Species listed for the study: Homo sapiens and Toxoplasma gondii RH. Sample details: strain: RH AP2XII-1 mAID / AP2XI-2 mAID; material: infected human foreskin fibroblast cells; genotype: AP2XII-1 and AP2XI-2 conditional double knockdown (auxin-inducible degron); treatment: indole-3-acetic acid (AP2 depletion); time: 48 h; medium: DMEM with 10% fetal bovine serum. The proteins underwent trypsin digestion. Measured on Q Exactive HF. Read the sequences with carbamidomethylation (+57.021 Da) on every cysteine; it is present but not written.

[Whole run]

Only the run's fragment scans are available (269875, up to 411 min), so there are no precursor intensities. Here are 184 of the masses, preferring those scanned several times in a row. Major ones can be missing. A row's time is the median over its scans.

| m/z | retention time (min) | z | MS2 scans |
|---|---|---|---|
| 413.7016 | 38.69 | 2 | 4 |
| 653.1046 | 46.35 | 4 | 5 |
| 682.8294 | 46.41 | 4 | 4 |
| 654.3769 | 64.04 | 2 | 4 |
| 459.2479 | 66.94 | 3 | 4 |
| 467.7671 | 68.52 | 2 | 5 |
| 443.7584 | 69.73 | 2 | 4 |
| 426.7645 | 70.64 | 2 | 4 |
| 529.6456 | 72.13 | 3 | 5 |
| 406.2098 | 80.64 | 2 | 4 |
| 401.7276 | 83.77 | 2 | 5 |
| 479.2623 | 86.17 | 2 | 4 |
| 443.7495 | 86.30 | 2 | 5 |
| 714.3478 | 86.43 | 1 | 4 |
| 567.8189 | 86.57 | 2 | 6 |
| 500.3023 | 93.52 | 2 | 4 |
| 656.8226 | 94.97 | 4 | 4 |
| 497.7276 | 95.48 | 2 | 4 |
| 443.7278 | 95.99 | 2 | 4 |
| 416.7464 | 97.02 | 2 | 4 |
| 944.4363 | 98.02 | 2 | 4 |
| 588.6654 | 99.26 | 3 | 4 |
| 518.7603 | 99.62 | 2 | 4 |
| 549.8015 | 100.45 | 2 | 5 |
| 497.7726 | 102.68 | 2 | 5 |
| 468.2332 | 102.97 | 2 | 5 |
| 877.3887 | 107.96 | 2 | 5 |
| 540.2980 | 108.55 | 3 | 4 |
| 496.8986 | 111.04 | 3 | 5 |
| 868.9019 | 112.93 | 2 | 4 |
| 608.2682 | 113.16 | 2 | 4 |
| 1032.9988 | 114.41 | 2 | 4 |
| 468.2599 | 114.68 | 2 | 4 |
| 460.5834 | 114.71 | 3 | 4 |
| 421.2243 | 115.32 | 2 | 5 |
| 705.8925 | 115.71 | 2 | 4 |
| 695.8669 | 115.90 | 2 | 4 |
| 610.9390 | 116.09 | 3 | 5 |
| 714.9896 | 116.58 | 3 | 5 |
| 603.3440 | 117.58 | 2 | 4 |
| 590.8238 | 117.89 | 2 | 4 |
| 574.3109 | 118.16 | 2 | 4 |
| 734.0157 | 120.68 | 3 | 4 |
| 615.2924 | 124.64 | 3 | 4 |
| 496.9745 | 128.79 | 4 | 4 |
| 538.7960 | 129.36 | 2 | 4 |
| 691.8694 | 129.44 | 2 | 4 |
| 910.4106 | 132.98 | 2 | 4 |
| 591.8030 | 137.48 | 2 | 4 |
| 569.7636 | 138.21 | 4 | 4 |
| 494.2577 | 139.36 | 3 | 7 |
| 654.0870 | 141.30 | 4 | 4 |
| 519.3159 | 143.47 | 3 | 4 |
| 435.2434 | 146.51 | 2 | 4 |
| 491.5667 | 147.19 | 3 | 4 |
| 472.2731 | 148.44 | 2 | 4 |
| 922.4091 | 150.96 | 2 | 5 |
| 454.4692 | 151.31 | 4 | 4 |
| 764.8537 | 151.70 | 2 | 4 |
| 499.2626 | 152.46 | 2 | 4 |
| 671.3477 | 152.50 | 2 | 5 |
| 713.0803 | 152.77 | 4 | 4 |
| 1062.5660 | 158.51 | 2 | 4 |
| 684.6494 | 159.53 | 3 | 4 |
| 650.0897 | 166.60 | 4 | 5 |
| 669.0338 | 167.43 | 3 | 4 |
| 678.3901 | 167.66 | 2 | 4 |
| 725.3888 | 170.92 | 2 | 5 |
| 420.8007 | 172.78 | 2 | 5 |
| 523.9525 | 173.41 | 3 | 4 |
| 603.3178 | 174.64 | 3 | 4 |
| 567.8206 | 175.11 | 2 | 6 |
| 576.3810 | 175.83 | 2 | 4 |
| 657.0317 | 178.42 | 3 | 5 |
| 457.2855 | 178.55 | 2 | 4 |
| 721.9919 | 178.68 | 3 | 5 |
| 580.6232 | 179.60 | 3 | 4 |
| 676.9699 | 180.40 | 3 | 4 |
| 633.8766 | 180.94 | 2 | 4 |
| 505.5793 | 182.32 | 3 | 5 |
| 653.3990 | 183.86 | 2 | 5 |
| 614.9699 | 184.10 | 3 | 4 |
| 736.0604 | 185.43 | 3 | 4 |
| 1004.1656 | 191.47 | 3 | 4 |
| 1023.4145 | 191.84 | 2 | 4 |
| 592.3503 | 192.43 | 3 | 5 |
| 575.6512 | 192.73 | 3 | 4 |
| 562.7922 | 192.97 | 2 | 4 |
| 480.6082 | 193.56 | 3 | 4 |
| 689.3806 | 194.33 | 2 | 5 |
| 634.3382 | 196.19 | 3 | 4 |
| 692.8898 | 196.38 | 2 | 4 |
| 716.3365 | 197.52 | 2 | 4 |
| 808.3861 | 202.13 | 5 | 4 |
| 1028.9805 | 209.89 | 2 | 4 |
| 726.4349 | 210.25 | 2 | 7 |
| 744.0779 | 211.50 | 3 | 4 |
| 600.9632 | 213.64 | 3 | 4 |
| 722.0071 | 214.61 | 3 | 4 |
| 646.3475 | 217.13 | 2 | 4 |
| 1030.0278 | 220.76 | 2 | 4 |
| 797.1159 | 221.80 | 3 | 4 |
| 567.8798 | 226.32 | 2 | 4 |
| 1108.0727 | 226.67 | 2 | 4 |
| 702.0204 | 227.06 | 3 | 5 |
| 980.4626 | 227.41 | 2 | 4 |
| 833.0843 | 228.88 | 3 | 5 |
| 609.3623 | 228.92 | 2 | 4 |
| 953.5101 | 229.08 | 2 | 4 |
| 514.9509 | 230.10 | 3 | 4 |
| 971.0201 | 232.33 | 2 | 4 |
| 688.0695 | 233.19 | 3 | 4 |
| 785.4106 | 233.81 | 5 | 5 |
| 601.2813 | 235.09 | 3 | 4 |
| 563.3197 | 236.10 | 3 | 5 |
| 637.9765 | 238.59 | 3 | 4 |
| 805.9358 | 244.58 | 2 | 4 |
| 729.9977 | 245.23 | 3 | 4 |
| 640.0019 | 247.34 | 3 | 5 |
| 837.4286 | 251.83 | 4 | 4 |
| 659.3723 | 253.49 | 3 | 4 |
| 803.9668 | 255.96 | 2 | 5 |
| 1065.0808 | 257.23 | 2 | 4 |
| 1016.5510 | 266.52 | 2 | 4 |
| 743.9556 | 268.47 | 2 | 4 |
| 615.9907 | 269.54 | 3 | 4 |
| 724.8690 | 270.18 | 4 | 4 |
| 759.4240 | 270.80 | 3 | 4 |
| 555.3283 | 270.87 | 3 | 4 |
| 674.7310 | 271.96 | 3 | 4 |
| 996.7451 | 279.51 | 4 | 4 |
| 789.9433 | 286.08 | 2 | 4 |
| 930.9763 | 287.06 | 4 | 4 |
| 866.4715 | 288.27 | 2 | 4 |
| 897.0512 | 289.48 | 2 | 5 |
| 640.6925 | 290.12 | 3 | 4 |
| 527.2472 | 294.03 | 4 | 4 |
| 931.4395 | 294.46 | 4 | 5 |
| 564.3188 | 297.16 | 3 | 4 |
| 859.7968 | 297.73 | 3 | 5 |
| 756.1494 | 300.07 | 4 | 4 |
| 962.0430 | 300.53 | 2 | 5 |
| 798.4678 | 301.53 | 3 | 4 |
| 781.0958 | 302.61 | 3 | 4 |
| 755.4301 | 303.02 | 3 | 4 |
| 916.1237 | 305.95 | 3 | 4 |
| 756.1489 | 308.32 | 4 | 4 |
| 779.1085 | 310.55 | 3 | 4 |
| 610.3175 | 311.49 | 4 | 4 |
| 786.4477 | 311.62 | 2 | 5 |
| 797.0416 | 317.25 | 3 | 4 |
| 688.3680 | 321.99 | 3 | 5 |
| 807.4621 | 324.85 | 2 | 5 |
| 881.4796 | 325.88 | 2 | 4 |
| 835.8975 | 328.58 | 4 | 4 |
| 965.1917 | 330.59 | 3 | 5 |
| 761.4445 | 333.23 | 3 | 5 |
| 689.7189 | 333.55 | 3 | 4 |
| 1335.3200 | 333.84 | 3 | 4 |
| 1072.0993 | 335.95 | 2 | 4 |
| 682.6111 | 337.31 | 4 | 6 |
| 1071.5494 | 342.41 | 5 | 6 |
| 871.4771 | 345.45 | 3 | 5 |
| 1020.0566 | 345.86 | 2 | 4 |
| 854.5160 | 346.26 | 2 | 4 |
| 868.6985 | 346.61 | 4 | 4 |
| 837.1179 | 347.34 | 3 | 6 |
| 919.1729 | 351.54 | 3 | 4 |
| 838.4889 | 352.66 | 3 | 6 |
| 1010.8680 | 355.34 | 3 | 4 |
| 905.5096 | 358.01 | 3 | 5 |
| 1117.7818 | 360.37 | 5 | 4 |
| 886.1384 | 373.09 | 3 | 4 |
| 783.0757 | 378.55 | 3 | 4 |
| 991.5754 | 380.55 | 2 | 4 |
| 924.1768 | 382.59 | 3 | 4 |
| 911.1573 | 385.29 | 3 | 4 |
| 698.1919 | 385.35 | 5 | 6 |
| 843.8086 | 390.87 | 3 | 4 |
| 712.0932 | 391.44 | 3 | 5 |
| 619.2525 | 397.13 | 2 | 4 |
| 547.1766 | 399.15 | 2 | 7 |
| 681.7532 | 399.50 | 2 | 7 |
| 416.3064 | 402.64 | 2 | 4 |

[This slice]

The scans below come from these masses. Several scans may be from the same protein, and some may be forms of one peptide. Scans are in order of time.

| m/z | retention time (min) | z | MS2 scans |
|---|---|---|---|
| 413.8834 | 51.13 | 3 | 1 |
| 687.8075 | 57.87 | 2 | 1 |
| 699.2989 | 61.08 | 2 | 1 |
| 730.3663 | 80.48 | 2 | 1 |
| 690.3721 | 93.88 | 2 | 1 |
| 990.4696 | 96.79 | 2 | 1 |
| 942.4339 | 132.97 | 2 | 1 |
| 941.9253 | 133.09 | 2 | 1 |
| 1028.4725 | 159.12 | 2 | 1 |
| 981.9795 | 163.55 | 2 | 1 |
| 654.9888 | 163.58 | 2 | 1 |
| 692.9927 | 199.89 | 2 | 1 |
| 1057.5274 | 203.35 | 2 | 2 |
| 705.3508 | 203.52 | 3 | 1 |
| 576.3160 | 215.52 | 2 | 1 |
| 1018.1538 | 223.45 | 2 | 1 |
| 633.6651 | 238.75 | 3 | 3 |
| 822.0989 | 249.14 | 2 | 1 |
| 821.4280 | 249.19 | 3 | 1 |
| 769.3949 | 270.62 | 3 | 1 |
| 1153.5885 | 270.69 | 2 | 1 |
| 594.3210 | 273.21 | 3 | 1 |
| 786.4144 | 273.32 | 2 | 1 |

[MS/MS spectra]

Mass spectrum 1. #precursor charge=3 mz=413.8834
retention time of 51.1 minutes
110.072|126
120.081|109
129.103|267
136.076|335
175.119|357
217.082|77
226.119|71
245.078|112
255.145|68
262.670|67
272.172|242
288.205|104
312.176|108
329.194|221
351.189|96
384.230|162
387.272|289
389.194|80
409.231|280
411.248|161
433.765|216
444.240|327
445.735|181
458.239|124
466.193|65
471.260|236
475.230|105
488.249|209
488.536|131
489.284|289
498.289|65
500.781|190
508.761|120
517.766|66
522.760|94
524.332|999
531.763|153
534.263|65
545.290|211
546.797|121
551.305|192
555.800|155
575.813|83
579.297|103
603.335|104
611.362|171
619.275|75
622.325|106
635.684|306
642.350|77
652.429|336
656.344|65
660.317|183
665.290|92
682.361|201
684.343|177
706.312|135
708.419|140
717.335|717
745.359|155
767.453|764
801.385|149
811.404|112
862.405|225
Ions assigned:
ion	m/z
y1 +R	175.12
y2 +L	288.21
y3 +V	387.27
y4 +H	524.33
y4^2	262.67
y5 +K	652.43
y6 +D	767.45
y6^2	384.23
y7^2 +V	433.77
y8^2 +E	498.29
y9^2 +D	555.80
b2 +(ac)-SD	245.08
y8-H2O^2	489.28
y9-H2O^2	546.80
a2	217.08
immonium H	110.07
First choice: (ac)-SDEVDKHVLR, firm

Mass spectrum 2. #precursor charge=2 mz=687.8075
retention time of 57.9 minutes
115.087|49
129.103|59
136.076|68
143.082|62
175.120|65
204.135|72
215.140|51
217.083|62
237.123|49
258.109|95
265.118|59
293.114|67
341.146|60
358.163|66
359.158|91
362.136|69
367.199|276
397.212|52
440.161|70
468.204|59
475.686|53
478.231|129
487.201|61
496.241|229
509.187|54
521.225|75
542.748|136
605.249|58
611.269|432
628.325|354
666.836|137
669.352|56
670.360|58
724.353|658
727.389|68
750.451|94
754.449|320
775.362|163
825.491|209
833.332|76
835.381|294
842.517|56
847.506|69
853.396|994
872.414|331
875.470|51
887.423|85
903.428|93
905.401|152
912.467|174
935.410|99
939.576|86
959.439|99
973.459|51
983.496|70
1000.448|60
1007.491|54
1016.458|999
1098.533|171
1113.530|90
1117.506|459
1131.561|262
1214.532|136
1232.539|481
Ions assigned:
ion	m/z
y2 +GK	204.14
y3 +Y	367.20
y4 +E	496.24
y5 +D	611.27
y6 +L	724.35
y7 +E	853.40
y8 +Y	1016.46
y9 +T	1117.51
y10 +D	1232.54
b2 +AA	143.08
b3 +D	258.11
b4 +T	359.16
y1-H2O	129.10
y4-H2O	478.23
y7-H2O	835.38
y10-H2O	1214.53
b4-H2O	341.15
a2	115.09
int(DT)	217.08
int(TY-CO)	237.12
int(TY)	265.12
int(YE)	293.11
int(ELD)	358.16
int(ELDE)	487.20
int(DTYE)	509.19
int(YELD)	521.23
immonium Y	136.08
First choice: AADTYELDEYGK, firm

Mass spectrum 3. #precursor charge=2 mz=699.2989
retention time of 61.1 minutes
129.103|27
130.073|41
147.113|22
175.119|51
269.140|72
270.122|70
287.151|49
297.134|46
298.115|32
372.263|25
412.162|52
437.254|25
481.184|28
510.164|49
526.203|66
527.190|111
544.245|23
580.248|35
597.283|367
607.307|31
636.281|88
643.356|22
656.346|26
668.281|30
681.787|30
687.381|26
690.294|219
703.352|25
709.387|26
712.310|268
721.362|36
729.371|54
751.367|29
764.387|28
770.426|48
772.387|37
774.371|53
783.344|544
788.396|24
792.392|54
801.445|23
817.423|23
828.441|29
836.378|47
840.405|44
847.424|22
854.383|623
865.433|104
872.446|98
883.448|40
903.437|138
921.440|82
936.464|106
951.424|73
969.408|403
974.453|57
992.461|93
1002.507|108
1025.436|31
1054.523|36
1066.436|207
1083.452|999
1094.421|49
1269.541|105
Ions assigned:
ion	m/z
y1 +R	175.12
y3 +YV	437.25
y4 +C	597.28
y5 +D	712.31
y6 +A	783.34
y7 +A	854.38
y8 +D	969.41
y9 +N	1083.45
y10 +W	1269.54
y4-NH3	580.25
y7-H2O	836.38
y9-NH3	1066.44
b2-H2O	297.13
b2-NH3	298.12
b3-NH3	412.16
b4-H2O	526.20
b4-NH3	527.19
b6-H2O	668.28
a2	287.15
parent-H2O^2	690.29
int(ADCY)	510.16
First choice: QWNDAADCYVR, firm
Probably mixed in: NHPLSATAEAVVDEEGTPKK (3+), giving y1 147.11, y3 372.26, b7 721.36, b9 921.44, y9 1002.51

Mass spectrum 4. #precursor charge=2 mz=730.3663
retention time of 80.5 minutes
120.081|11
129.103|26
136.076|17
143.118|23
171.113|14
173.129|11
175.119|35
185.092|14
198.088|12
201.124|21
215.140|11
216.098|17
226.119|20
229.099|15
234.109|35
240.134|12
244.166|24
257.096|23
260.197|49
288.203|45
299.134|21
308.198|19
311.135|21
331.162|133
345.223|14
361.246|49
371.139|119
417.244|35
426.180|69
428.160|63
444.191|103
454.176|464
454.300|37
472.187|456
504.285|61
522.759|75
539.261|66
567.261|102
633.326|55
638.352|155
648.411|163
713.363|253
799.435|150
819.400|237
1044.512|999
Ions assigned:
ion	m/z
y1 +R	175.12
y3 +IE	417.24
y5 +TD	633.33
y6 +W	819.40
y8 +PQ	1044.51
y8^2	522.76
b2 +AV	171.11
b3-H2O	240.13
a2	143.12
First choice: AVSGTPQWTDIER, good

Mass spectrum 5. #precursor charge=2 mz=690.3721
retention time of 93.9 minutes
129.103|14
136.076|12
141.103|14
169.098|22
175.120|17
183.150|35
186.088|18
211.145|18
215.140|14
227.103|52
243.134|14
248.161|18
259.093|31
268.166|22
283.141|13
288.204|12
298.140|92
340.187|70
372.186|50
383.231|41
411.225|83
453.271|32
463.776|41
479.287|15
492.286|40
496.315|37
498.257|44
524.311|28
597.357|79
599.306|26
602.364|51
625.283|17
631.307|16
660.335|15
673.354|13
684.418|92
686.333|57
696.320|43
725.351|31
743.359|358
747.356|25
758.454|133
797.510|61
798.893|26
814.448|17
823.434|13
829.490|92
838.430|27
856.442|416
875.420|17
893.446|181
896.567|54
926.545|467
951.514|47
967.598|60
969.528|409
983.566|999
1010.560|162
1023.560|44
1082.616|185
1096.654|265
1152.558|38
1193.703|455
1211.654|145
Ions assigned:
ion	m/z
y2 +TK	248.16
y4 +SY	498.26
y5 +T	599.31
y6 +S	686.33
y7 +G	743.36
y7^2	372.19
y8 +L	856.44
y10 +IL	1082.62
y11 +E	1211.65
b2 +AP	169.10
b3 +E	298.14
b4 +I	411.23
b5 +L	524.31
b10	969.53
y1-H2O	129.10
y7-H2O	725.35
y8-H2O	838.43
b10-H2O	951.51
a2	141.10
a4	383.23
a5	496.32
int(PEI)	340.19
int(PEIL)	453.27
immonium Y	136.08
First choice: APEILLGSTSYTK, good
Probably mixed in: GQPLGPAGVQVSLR (2+), giving y1 175.12, b2 186.09, b3 283.14, y2 288.20, y5 602.36, y7 758.45, y8 829.49, y9 926.55, y10 983.57, y11 1096.65, y12 1193.70

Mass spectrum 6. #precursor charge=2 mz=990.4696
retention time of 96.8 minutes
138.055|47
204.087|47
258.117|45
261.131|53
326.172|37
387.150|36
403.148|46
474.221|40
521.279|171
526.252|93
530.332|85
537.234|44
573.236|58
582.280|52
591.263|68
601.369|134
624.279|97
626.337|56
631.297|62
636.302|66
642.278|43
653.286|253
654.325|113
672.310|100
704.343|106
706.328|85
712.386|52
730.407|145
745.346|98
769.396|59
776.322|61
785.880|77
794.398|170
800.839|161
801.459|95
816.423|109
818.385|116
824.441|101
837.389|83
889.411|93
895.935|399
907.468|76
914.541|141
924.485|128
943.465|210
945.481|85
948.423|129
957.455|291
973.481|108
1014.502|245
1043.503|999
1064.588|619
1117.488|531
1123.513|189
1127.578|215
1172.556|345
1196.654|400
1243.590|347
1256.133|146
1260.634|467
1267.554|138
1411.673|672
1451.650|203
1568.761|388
Ions assigned:
ion	m/z
y5	530.33
y6 +A	601.37
y7 +E	730.41
y8 +A	801.46
y9 +L	914.54
b4	403.15
y7-H2O	712.39
First choice: GEDTSTQ(deam)AQM(ox)LAEAGNVLK, speculative; GEDTSTQAQ(deam)M(ox)LAEAGNVLK, speculative; GEDTSTQAQM(ox)LAEAGNVLK as its M+1 isotope, speculative

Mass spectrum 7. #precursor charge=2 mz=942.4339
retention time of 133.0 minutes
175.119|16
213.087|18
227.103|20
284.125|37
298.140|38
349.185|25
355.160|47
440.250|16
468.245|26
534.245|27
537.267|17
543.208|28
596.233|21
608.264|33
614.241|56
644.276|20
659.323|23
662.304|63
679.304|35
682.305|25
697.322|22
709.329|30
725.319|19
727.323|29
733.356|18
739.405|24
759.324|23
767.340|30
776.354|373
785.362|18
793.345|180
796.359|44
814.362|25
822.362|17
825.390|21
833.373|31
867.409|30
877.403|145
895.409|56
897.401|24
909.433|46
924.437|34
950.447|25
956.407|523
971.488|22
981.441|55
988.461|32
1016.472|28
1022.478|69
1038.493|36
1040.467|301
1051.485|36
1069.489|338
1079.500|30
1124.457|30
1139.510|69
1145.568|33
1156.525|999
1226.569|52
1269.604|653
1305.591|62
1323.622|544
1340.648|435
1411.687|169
Ions assigned:
ion	m/z
y1 +R	175.12
y4 +CAQ	534.25
y5 +Q	662.30
y6 +M	793.35
y7 +Y	956.41
y8 +I	1069.49
y9 +S	1156.53
y10 +L	1269.60
y11 +A	1340.65
y12 +A	1411.69
b6	543.21
b7 +A	614.24
b8 +L	727.32
b9 +S	814.36
y9-NH3	1139.51
y11-NH3	1323.62
b7-H2O	596.23
b9-H2O	796.36
b10-H2O	909.43
int(DP)	213.09
int(PDA)	284.13
int(PDAA)	355.16
int(PDAAL)	468.25
First choice: GSDPDAALSIYMQCAQR as its M+1 isotope, firm

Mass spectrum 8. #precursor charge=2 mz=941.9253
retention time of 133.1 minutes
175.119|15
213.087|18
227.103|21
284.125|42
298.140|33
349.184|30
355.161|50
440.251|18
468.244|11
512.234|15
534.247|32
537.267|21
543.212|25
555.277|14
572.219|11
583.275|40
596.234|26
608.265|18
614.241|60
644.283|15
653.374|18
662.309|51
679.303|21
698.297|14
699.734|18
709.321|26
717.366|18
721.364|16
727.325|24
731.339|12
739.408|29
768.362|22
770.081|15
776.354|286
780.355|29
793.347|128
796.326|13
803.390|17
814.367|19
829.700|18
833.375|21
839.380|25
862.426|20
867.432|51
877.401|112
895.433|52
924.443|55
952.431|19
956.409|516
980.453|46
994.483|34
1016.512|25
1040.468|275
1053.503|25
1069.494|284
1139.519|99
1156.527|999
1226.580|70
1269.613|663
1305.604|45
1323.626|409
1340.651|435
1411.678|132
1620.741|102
Ions assigned:
ion	m/z
y1 +R	175.12
y4 +CAQ	534.25
y5 +Q	662.31
y6 +M	793.35
y7 +Y	956.41
y8 +I	1069.49
y9 +S	1156.53
y10 +L	1269.61
y11 +A	1340.65
y12 +A	1411.68
b6	543.21
b7 +A	614.24
b8 +L	727.33
b9 +S	814.37
y11-NH3	1323.63
y14-H2O^2	803.39
b7-H2O	596.23
b8-H2O	709.32
int(DP)	213.09
int(PDA)	284.13
int(PDAA)	355.16
int(PDAAL)	468.24
int(PDAALS)	555.28
First choice: GSDPDAALSIYMQCAQR, firm

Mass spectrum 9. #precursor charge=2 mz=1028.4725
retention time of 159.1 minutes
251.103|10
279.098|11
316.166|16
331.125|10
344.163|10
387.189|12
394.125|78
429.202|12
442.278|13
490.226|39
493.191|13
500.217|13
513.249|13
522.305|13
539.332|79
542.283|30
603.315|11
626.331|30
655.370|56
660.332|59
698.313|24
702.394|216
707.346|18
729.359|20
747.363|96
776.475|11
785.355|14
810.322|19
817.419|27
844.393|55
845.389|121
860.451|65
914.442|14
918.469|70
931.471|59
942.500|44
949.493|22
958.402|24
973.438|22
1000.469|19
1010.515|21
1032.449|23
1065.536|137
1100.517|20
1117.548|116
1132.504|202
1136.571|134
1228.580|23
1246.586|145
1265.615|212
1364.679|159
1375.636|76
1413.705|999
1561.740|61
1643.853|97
Ions assigned:
ion	m/z
y5	490.23
y6 +L	603.32
y7 +G	660.33
y8 +S	747.36
y9 +L	860.45
y12 +GEA	1117.55
y13 +E	1246.59
y14 +E	1375.64
b4	387.19
y8-H2O	729.36
y12-NH3	1100.52
y13-H2O	1228.58
b5-H2O	500.22
First choice: SVAEMYEEGEALSGLGNDGK, good

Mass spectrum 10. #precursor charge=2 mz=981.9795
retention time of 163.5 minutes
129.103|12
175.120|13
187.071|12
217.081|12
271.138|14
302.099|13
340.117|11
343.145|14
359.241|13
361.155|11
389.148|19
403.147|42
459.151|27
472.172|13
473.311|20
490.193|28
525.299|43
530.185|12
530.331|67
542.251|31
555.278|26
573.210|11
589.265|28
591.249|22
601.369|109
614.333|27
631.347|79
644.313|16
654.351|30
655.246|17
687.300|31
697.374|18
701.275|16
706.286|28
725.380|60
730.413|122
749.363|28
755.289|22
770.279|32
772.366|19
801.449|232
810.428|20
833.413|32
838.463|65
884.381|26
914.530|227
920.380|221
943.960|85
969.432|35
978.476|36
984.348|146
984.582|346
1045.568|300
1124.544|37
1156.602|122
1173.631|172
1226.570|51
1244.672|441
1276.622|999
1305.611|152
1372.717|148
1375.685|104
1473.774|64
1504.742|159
Ions assigned:
ion	m/z
y4	473.31
y5 +G	530.33
y6 +A	601.37
y7 +E	730.41
y8 +A	801.45
y9 +L	914.53
y10 +M	1045.57
y11 +Q	1173.63
y12 +A	1244.67
y13 +Q	1372.72
y14 +T	1473.77
b2 +GE	187.07
b3 +D	302.10
b4 +T	403.15
y1-H2O	129.10
y11-NH3	1156.60
b5-H2O	472.17
b6-H2O	573.21
b7-H2O	701.28
int(DT)	217.08
First choice: GEDTSTQAQMLAEAGNVLK, firm
Probably mixed in: VTCVEVPTTVESMGDALR (2+), giving y1 175.12, y3 359.24, b3 361.16, b5 589.27, y7 749.36, y12 1276.62, y13 1375.69, y14 1504.74

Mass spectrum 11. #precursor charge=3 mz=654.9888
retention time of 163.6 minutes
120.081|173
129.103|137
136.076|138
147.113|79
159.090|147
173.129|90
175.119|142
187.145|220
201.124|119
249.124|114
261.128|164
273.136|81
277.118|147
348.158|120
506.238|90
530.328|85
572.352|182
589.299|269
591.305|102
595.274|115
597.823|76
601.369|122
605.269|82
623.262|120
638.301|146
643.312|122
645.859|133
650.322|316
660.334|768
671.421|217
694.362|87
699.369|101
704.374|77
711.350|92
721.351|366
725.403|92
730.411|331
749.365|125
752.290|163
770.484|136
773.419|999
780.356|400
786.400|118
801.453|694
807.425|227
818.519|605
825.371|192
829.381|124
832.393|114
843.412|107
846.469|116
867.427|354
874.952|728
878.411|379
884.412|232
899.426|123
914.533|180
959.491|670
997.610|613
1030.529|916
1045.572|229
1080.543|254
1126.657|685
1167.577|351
The same neutral mass as scan 10, in a different charge state and at about the same time. Shared peaks include scan 10's y5, y6, y7, y8, y9 and y10.
Ions assigned:
ion	m/z
y1 +K	147.11
y5	530.33
y6 +A	601.37
y7 +E	730.41
y8 +A	801.45
y9 +L	914.53
y10 +M	1045.57
y1-H2O	129.10
First choice: GEDTSTQAQMLAEAGNVLK, good

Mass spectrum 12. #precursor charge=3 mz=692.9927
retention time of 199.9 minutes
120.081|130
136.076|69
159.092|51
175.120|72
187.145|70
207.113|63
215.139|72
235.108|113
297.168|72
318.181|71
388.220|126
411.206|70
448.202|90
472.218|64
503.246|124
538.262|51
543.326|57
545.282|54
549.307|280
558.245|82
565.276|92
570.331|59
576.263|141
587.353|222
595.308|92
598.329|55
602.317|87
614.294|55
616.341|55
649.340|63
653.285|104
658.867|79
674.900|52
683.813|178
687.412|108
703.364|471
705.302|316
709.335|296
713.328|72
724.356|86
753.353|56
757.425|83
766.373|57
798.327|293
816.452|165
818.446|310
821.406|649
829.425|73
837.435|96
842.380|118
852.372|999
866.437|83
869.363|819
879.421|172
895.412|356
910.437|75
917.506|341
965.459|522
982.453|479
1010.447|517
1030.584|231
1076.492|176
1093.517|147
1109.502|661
Ions assigned:
ion	m/z
y4	448.20
y5 +Q	576.26
y6 +E	705.30
y7 +F	852.37
y8 +I	965.46
y9 +Q	1093.52
b7	798.33
b8 +A	869.36
b9 +I	982.45
y9-NH3	1076.49
y9-H2O^2	538.26
immonium F	120.08
First choice: SEDTIHDAIQIFEQEGDK as its M+2 isotope, good

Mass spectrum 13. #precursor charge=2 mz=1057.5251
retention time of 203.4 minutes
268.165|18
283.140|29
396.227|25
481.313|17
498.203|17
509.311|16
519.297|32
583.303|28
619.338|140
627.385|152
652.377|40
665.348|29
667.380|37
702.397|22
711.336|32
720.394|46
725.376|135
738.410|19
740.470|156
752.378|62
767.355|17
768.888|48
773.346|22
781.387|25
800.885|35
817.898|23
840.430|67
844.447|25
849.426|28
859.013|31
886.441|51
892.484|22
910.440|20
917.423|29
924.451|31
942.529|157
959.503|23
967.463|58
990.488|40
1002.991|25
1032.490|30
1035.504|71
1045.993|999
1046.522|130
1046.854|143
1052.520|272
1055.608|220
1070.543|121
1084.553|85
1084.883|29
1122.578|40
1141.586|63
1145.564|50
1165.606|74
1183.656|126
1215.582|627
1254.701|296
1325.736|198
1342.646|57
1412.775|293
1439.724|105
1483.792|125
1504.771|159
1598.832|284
Ions assigned:
ion	m/z
y5	627.39
y6 +I	740.47
y8 +SD	942.53
y9 +L	1055.61
y10 +Q	1183.66
y11 +A	1254.70
y12 +A	1325.74
y13 +S	1412.78
y14 +A	1483.79
y15 +D	1598.83
y11-NH3^2	619.34
b7-H2O	498.20
First choice: GDSGAGADASAAQLSDIPELLR, good

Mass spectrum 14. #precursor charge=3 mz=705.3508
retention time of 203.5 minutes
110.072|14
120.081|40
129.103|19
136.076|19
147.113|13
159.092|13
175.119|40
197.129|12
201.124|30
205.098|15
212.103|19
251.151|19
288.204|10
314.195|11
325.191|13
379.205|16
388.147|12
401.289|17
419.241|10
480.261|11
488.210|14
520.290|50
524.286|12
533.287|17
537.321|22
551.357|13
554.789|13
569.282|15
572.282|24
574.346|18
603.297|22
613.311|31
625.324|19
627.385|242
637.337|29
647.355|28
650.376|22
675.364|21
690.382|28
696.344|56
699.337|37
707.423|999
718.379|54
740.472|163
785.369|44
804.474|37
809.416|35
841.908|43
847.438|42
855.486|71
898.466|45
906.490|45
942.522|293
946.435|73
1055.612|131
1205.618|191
The same neutral mass as scan 13, at another charge and at about the same time. Recurring here: scan 13's y5, y6, y8 and y9.
Ions assigned:
ion	m/z
y1 +R	175.12
y2 +L	288.20
y3 +L	401.29
y5 +PE	627.39
y5^2	314.20
y6 +I	740.47
y8 +SD	942.52
y9 +L	1055.61
b5	388.15
First choice: GDSGAGADASAAQLSDIPELLR, good

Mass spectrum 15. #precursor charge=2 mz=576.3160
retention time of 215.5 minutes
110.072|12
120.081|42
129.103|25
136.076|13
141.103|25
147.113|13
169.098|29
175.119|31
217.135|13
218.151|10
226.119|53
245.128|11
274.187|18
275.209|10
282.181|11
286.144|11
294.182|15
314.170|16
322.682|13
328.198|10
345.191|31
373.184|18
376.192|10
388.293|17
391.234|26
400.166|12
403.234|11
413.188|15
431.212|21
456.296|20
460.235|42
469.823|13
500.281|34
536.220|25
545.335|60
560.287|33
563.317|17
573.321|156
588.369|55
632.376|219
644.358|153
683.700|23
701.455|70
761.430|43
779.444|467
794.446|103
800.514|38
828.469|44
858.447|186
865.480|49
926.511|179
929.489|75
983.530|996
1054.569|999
Ions assigned:
ion	m/z
y1 +R	175.12
y6	632.38
y7 +F	779.44
y8 +F	926.51
y9 +G	983.53
y10 +A	1054.57
b2 +PA	169.10
b3 +G	226.12
b4 +F	373.18
y3-NH3	328.20
y7-H2O	761.43
a2	141.10
a4	345.19
immonium F	120.08
First choice: PAGFFSSLLGR, firm

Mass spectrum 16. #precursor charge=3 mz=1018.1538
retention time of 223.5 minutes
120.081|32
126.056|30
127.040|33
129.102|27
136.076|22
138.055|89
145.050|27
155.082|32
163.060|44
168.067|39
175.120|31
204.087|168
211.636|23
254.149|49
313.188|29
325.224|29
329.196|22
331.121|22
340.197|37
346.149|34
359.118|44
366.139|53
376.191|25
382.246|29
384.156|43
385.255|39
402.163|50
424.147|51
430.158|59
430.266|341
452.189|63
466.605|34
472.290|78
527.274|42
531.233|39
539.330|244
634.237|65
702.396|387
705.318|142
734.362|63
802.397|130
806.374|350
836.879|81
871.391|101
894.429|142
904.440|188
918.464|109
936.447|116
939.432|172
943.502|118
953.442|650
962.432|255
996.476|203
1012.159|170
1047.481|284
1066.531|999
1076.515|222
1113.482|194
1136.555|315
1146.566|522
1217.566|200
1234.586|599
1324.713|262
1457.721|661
Ions assigned: none made
First choice: no peptide assigned

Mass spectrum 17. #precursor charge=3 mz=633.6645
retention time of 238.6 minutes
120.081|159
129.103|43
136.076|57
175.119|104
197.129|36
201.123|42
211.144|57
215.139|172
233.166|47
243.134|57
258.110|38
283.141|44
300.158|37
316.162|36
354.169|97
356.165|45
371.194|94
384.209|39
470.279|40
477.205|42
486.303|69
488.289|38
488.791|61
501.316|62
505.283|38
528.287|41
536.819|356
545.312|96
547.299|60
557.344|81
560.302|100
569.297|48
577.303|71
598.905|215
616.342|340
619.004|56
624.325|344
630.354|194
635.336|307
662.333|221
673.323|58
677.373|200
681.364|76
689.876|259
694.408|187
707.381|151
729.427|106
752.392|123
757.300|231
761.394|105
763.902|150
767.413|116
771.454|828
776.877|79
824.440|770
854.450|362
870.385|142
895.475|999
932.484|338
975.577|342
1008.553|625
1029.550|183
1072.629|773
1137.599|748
Ions assigned:
ion	m/z
y1 +R	175.12
y4 +NIV	501.32
y5 +E	630.35
y6 +H	767.41
y6^2	384.21
y7 +G	824.44
y8 +A	895.48
y9 +L	1008.55
y10 +E	1137.60
y10^2	569.30
y12^2 +LQ	689.88
b2 +EI	243.13
y10-H2O^2	560.30
y11-H2O^2	624.33
y12-NH3^2	681.36
b3-H2O	356.17
a2	215.14
int(QE)	258.11
int(LQE)	371.19
int(IMFL)	505.28
immonium F	120.08
First choice: EIMFLQELAGHENIVR, firm

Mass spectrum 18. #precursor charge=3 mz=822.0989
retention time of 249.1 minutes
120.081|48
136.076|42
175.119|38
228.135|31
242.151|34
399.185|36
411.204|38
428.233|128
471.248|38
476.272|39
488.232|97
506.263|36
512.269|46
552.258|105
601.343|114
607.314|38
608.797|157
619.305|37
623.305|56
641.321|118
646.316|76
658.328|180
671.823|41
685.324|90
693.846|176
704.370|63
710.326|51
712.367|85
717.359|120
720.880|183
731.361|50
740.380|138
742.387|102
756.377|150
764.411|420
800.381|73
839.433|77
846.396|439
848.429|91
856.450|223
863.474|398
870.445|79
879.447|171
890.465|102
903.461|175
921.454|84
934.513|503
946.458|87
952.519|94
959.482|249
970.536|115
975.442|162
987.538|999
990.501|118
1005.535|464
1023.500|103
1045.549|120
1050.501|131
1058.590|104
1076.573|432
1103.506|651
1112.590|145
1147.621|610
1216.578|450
Ions assigned:
ion	m/z
y1 +R	175.12
y5	601.34
y6 +Y	764.41
y7 +V	863.47
y8 +A	934.51
y9 +A	1005.54
y10 +A	1076.57
y11 +A	1147.62
b6	646.32
b7 +A	717.36
b8 +E	846.40
b9 +E	975.44
b9^2	488.23
b10 +Q	1103.51
b10^2	552.26
b11 +L	1216.58
b11^2	608.80
b12^2 +V	658.33
b13^2 +A	693.85
b13-NH3^2	685.32
b15-NH3^2	756.38
int(QL)	242.15
immonium Y	136.08
First choice: RVSTSDAEEQLVAAAAVYIQQGR as its M+2 isotope, firm

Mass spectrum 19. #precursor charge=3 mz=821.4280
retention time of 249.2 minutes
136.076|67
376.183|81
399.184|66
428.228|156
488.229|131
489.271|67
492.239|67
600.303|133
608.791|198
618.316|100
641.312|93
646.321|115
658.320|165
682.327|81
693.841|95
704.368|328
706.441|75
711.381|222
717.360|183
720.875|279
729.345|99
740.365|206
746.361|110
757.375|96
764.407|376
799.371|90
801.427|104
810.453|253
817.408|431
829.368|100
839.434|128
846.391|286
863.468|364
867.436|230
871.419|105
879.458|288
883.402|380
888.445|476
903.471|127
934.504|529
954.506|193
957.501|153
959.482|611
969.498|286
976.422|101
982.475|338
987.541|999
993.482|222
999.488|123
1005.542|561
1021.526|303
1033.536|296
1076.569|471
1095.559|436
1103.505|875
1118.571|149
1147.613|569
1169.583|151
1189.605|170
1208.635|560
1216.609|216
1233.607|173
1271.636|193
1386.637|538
Ions assigned:
ion	m/z
y6	764.41
y7 +V	863.47
y8 +A	934.50
y9 +A	1005.54
y10 +A	1076.57
y11 +A	1147.61
b6	646.32
b7 +A	717.36
b8 +E	846.39
b9^2 +E	488.23
b10 +Q	1103.51
b11^2 +L	608.79
b12^2 +V	658.32
b13^2 +A	693.84
y18-H2O^2	957.50
b8-NH3	829.37
a6	618.32
immonium Y	136.08
First choice: RVSTSDAEEQLVAAAAVYIQQGR, firm
Probably mixed in: FHLALEVGSMDDALAAAQEINDK (3+), giving y3 376.18, b6 711.38, y6 746.36, b13 1386.64

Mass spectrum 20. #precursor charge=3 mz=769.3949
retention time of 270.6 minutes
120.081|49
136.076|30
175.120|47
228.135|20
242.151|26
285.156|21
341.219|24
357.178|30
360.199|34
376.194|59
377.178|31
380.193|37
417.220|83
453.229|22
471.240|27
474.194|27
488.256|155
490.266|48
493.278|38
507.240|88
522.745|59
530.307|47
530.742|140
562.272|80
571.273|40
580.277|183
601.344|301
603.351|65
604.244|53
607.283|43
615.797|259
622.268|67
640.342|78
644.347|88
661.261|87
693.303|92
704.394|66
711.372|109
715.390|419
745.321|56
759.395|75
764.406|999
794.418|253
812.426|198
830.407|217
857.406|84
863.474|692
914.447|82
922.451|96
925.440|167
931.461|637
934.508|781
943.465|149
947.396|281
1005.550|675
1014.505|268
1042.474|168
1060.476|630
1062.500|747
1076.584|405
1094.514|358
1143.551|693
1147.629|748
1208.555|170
Relative to scan 19, this peptide measures about 156.10 Da lighter. The peaks in common include that scan's y6, y7, y8, y9, y10 and y11. Shifted by that mass: scan 19's b10 to 947.40 (b9 here).
Ions assigned:
ion	m/z
y1 +R	175.12
y3 +QG	360.20
y4 +Q	488.26
y5 +I	601.34
y6 +Y	764.41
y7 +V	863.47
y8 +A	934.51
y9 +A	1005.55
y10 +A	1076.58
y11 +A	1147.63
b9	947.40
b10 +L	1060.48
b4-H2O	357.18
b10-H2O	1042.47
int(QL)	242.15
int(AAAA)	285.16
int(QLV)	341.22
immonium Y	136.08
First choice: VSTSDAEEQLVAAAAVYIQQGR, firm

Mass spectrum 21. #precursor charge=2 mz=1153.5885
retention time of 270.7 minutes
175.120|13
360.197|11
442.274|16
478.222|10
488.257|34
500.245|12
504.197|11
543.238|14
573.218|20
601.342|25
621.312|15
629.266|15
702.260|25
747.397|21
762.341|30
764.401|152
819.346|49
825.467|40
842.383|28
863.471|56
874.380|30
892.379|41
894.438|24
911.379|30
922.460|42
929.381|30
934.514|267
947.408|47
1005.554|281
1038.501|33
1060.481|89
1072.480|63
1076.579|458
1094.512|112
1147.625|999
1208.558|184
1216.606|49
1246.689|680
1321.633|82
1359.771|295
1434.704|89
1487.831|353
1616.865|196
Same neutral mass as scan 20, at another charge and at about the same time. Shared peaks include that scan's y4, y5, y6, y7, y8, y9, y10 and y11.
Ions assigned:
ion	m/z
y1 +R	175.12
y3 +QG	360.20
y4 +Q	488.26
y5 +I	601.34
y6 +Y	764.40
y7 +V	863.47
y8 +A	934.51
y9 +A	1005.55
y10 +A	1076.58
y11 +A	1147.63
y12 +V	1246.69
y13 +L	1359.77
y14 +Q	1487.83
y15 +E	1616.87
b8	819.35
b9 +Q	947.41
b10 +L	1060.48
b6-H2O	543.24
b9-H2O	929.38
First choice: VSTSDAEEQLVAAAAVYIQQGR, firm

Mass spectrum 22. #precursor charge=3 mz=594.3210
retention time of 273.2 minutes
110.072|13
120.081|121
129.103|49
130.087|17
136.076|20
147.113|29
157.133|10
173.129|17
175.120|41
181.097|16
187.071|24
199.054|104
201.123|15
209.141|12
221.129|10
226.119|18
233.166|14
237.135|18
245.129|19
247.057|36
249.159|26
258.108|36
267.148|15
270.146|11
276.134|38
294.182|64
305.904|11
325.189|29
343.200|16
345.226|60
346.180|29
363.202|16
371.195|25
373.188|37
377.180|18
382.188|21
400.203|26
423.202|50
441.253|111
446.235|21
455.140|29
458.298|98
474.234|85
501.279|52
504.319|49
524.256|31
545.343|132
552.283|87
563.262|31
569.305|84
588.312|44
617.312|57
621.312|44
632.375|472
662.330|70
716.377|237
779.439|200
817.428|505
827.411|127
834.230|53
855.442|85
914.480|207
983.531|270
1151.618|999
Compared with scan 15, the neutral mass is about 629.32 Da heavier. Recurring here: that scan's y1, y6, y7 and y9. Shifted by that mass: scan 15's b3 to 855.44 (b9 here).
Ions assigned:
ion	m/z
y1 +R	175.12
y3 +LG	345.23
y5 +SL	545.34
y6 +S	632.38
y7 +F	779.44
y9 +GF	983.53
y11 +PA	1151.62
b2 +AD	187.07
b3 +A	258.11
b4 +L	371.20
b9	855.44
b13^2	662.33
a4	343.20
parent-H2O^3	588.31
int(SL-CO)	173.13
int(SL)	201.12
int(PAG)	226.12
int(AGF)	276.13
int(PAGF)	373.19
int(AGFF)	423.20
immonium F	120.08
First choice: ADALMKPAGFFSSLLGR, firm

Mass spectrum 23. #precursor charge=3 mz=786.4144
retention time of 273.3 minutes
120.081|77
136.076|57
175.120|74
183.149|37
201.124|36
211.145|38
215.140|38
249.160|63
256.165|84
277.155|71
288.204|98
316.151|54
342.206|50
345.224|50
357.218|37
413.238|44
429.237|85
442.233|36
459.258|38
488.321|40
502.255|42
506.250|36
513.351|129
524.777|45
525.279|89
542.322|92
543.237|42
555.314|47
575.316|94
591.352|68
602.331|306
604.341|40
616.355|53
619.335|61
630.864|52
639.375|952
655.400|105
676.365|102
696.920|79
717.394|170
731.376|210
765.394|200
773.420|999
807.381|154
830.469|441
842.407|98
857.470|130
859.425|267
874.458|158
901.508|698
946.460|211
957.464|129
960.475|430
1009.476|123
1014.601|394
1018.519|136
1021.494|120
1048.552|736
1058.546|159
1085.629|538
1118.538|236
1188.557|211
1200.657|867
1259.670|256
Ions assigned:
ion	m/z
y1 +R	175.12
y2 +I	288.20
y3 +G	345.22
y6 +GAE	602.33
y7 +E	731.38
y8 +Q	859.43
y9 +T	960.48
y11 +SA	1118.54
b4	429.24
b5 +L	542.32
b6 +L	655.40
y8-NH3	842.41
First choice: ILSDLLIDVEQSATQEGAEGIR, firm
Probably mixed in: AALLDALALNDSLLR (2+), giving b3 256.17, y4 488.32, b6 555.31, y6 717.39, y8 901.51, y9 1014.60, y10 1085.63, y11 1200.66

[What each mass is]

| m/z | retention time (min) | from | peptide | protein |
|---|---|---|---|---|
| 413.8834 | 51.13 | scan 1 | (ac)-SDEVDKHVLR | Mitogen-activated protein kinase (A0A7J6K4C1) |
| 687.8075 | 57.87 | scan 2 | AADTYELDEYGK | Alpha-soluble NSF attachment protein, putative (B9PQH9) |
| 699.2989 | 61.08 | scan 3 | QWNDAADCYVR | Alpha-soluble NSF attachment protein, putative (B9PQH9) |
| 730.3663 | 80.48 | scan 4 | AVSGTPQWTDIER | Mitogen-activated protein kinase (A0A7J6K4C1) |
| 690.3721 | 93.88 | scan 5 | APEILLGSTSYTK | Mitogen-activated protein kinase (A0A7J6K4C1) |
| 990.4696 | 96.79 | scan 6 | GEDTSTQ(deam)AQM(ox)LAEAGNVLK (only a guess) | Alpha-soluble NSF attachment protein, putative (B9PQH9), if the peptide is right |
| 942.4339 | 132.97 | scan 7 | GSDPDAALSIYMQCAQR as its M+1 isotope | Alpha-soluble NSF attachment protein, putative (B9PQH9) |
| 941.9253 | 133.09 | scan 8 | GSDPDAALSIYMQCAQR | Alpha-soluble NSF attachment protein, putative (B9PQH9) |
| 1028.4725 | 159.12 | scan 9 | SVAEMYEEGEALSGLGNDGK | Alpha-soluble NSF attachment protein, putative (B9PQH9) |
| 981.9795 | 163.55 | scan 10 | GEDTSTQAQMLAEAGNVLK | Alpha-soluble NSF attachment protein, putative (B9PQH9) |
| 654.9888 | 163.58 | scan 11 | GEDTSTQAQMLAEAGNVLK | Alpha-soluble NSF attachment protein, putative (B9PQH9) |
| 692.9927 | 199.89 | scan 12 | SEDTIHDAIQIFEQEGDK as its M+2 isotope | Alpha-soluble NSF attachment protein, putative (B9PQH9) |
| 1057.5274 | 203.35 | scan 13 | GDSGAGADASAAQLSDIPELLR | Alpha-soluble NSF attachment protein, putative (B9PQH9) |
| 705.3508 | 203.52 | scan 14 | GDSGAGADASAAQLSDIPELLR | Alpha-soluble NSF attachment protein, putative (B9PQH9) |
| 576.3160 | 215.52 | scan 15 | PAGFFSSLLGR | Alpha-soluble NSF attachment protein, putative (B9PQH9) |
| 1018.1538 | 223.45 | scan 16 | not assigned | - |
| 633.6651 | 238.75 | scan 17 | EIMFLQELAGHENIVR | Mitogen-activated protein kinase (A0A7J6K4C1) |
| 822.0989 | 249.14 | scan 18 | RVSTSDAEEQLVAAAAVYIQQGR as its M+2 isotope | Alpha-soluble NSF attachment protein, putative (B9PQH9) |
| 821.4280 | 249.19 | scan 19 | RVSTSDAEEQLVAAAAVYIQQGR | Alpha-soluble NSF attachment protein, putative (B9PQH9) |
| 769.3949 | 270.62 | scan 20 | VSTSDAEEQLVAAAAVYIQQGR | Alpha-soluble NSF attachment protein, putative (B9PQH9) |
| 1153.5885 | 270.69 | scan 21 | VSTSDAEEQLVAAAAVYIQQGR | Alpha-soluble NSF attachment protein, putative (B9PQH9) |
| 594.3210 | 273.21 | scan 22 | ADALMKPAGFFSSLLGR | Alpha-soluble NSF attachment protein, putative (B9PQH9) |
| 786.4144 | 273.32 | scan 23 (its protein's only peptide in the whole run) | ILSDLLIDVEQSATQEGAEGIR | Uncharacterized protein (A0A7J6JW62) (rests on one peptide) |

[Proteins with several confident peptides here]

- Scans 1, 4, 5 and 17: 4 peptides of Mitogen-activated protein kinase (TGRH88_076990, A0A7J6K4C1, Toxoplasma gondii). These scans cover residues 2-11, 60-75, 188-200 and 665-677 of its 692 residues.
- Scans 2, 3, 7, 8, 9, 10, 11, 12, 13, 14, 15, 18, 19, 20, 21 and 22: 11 peptides of Alpha-soluble NSF attachment protein, putative (BN1205_071080, B9PQH9, Toxoplasma gondii). These scans cover residues 4-25, 27-60, 66-76, 84-125, 135-154, 166-177 and 194-211 of its 329 residues. Scan 6 may belong here too.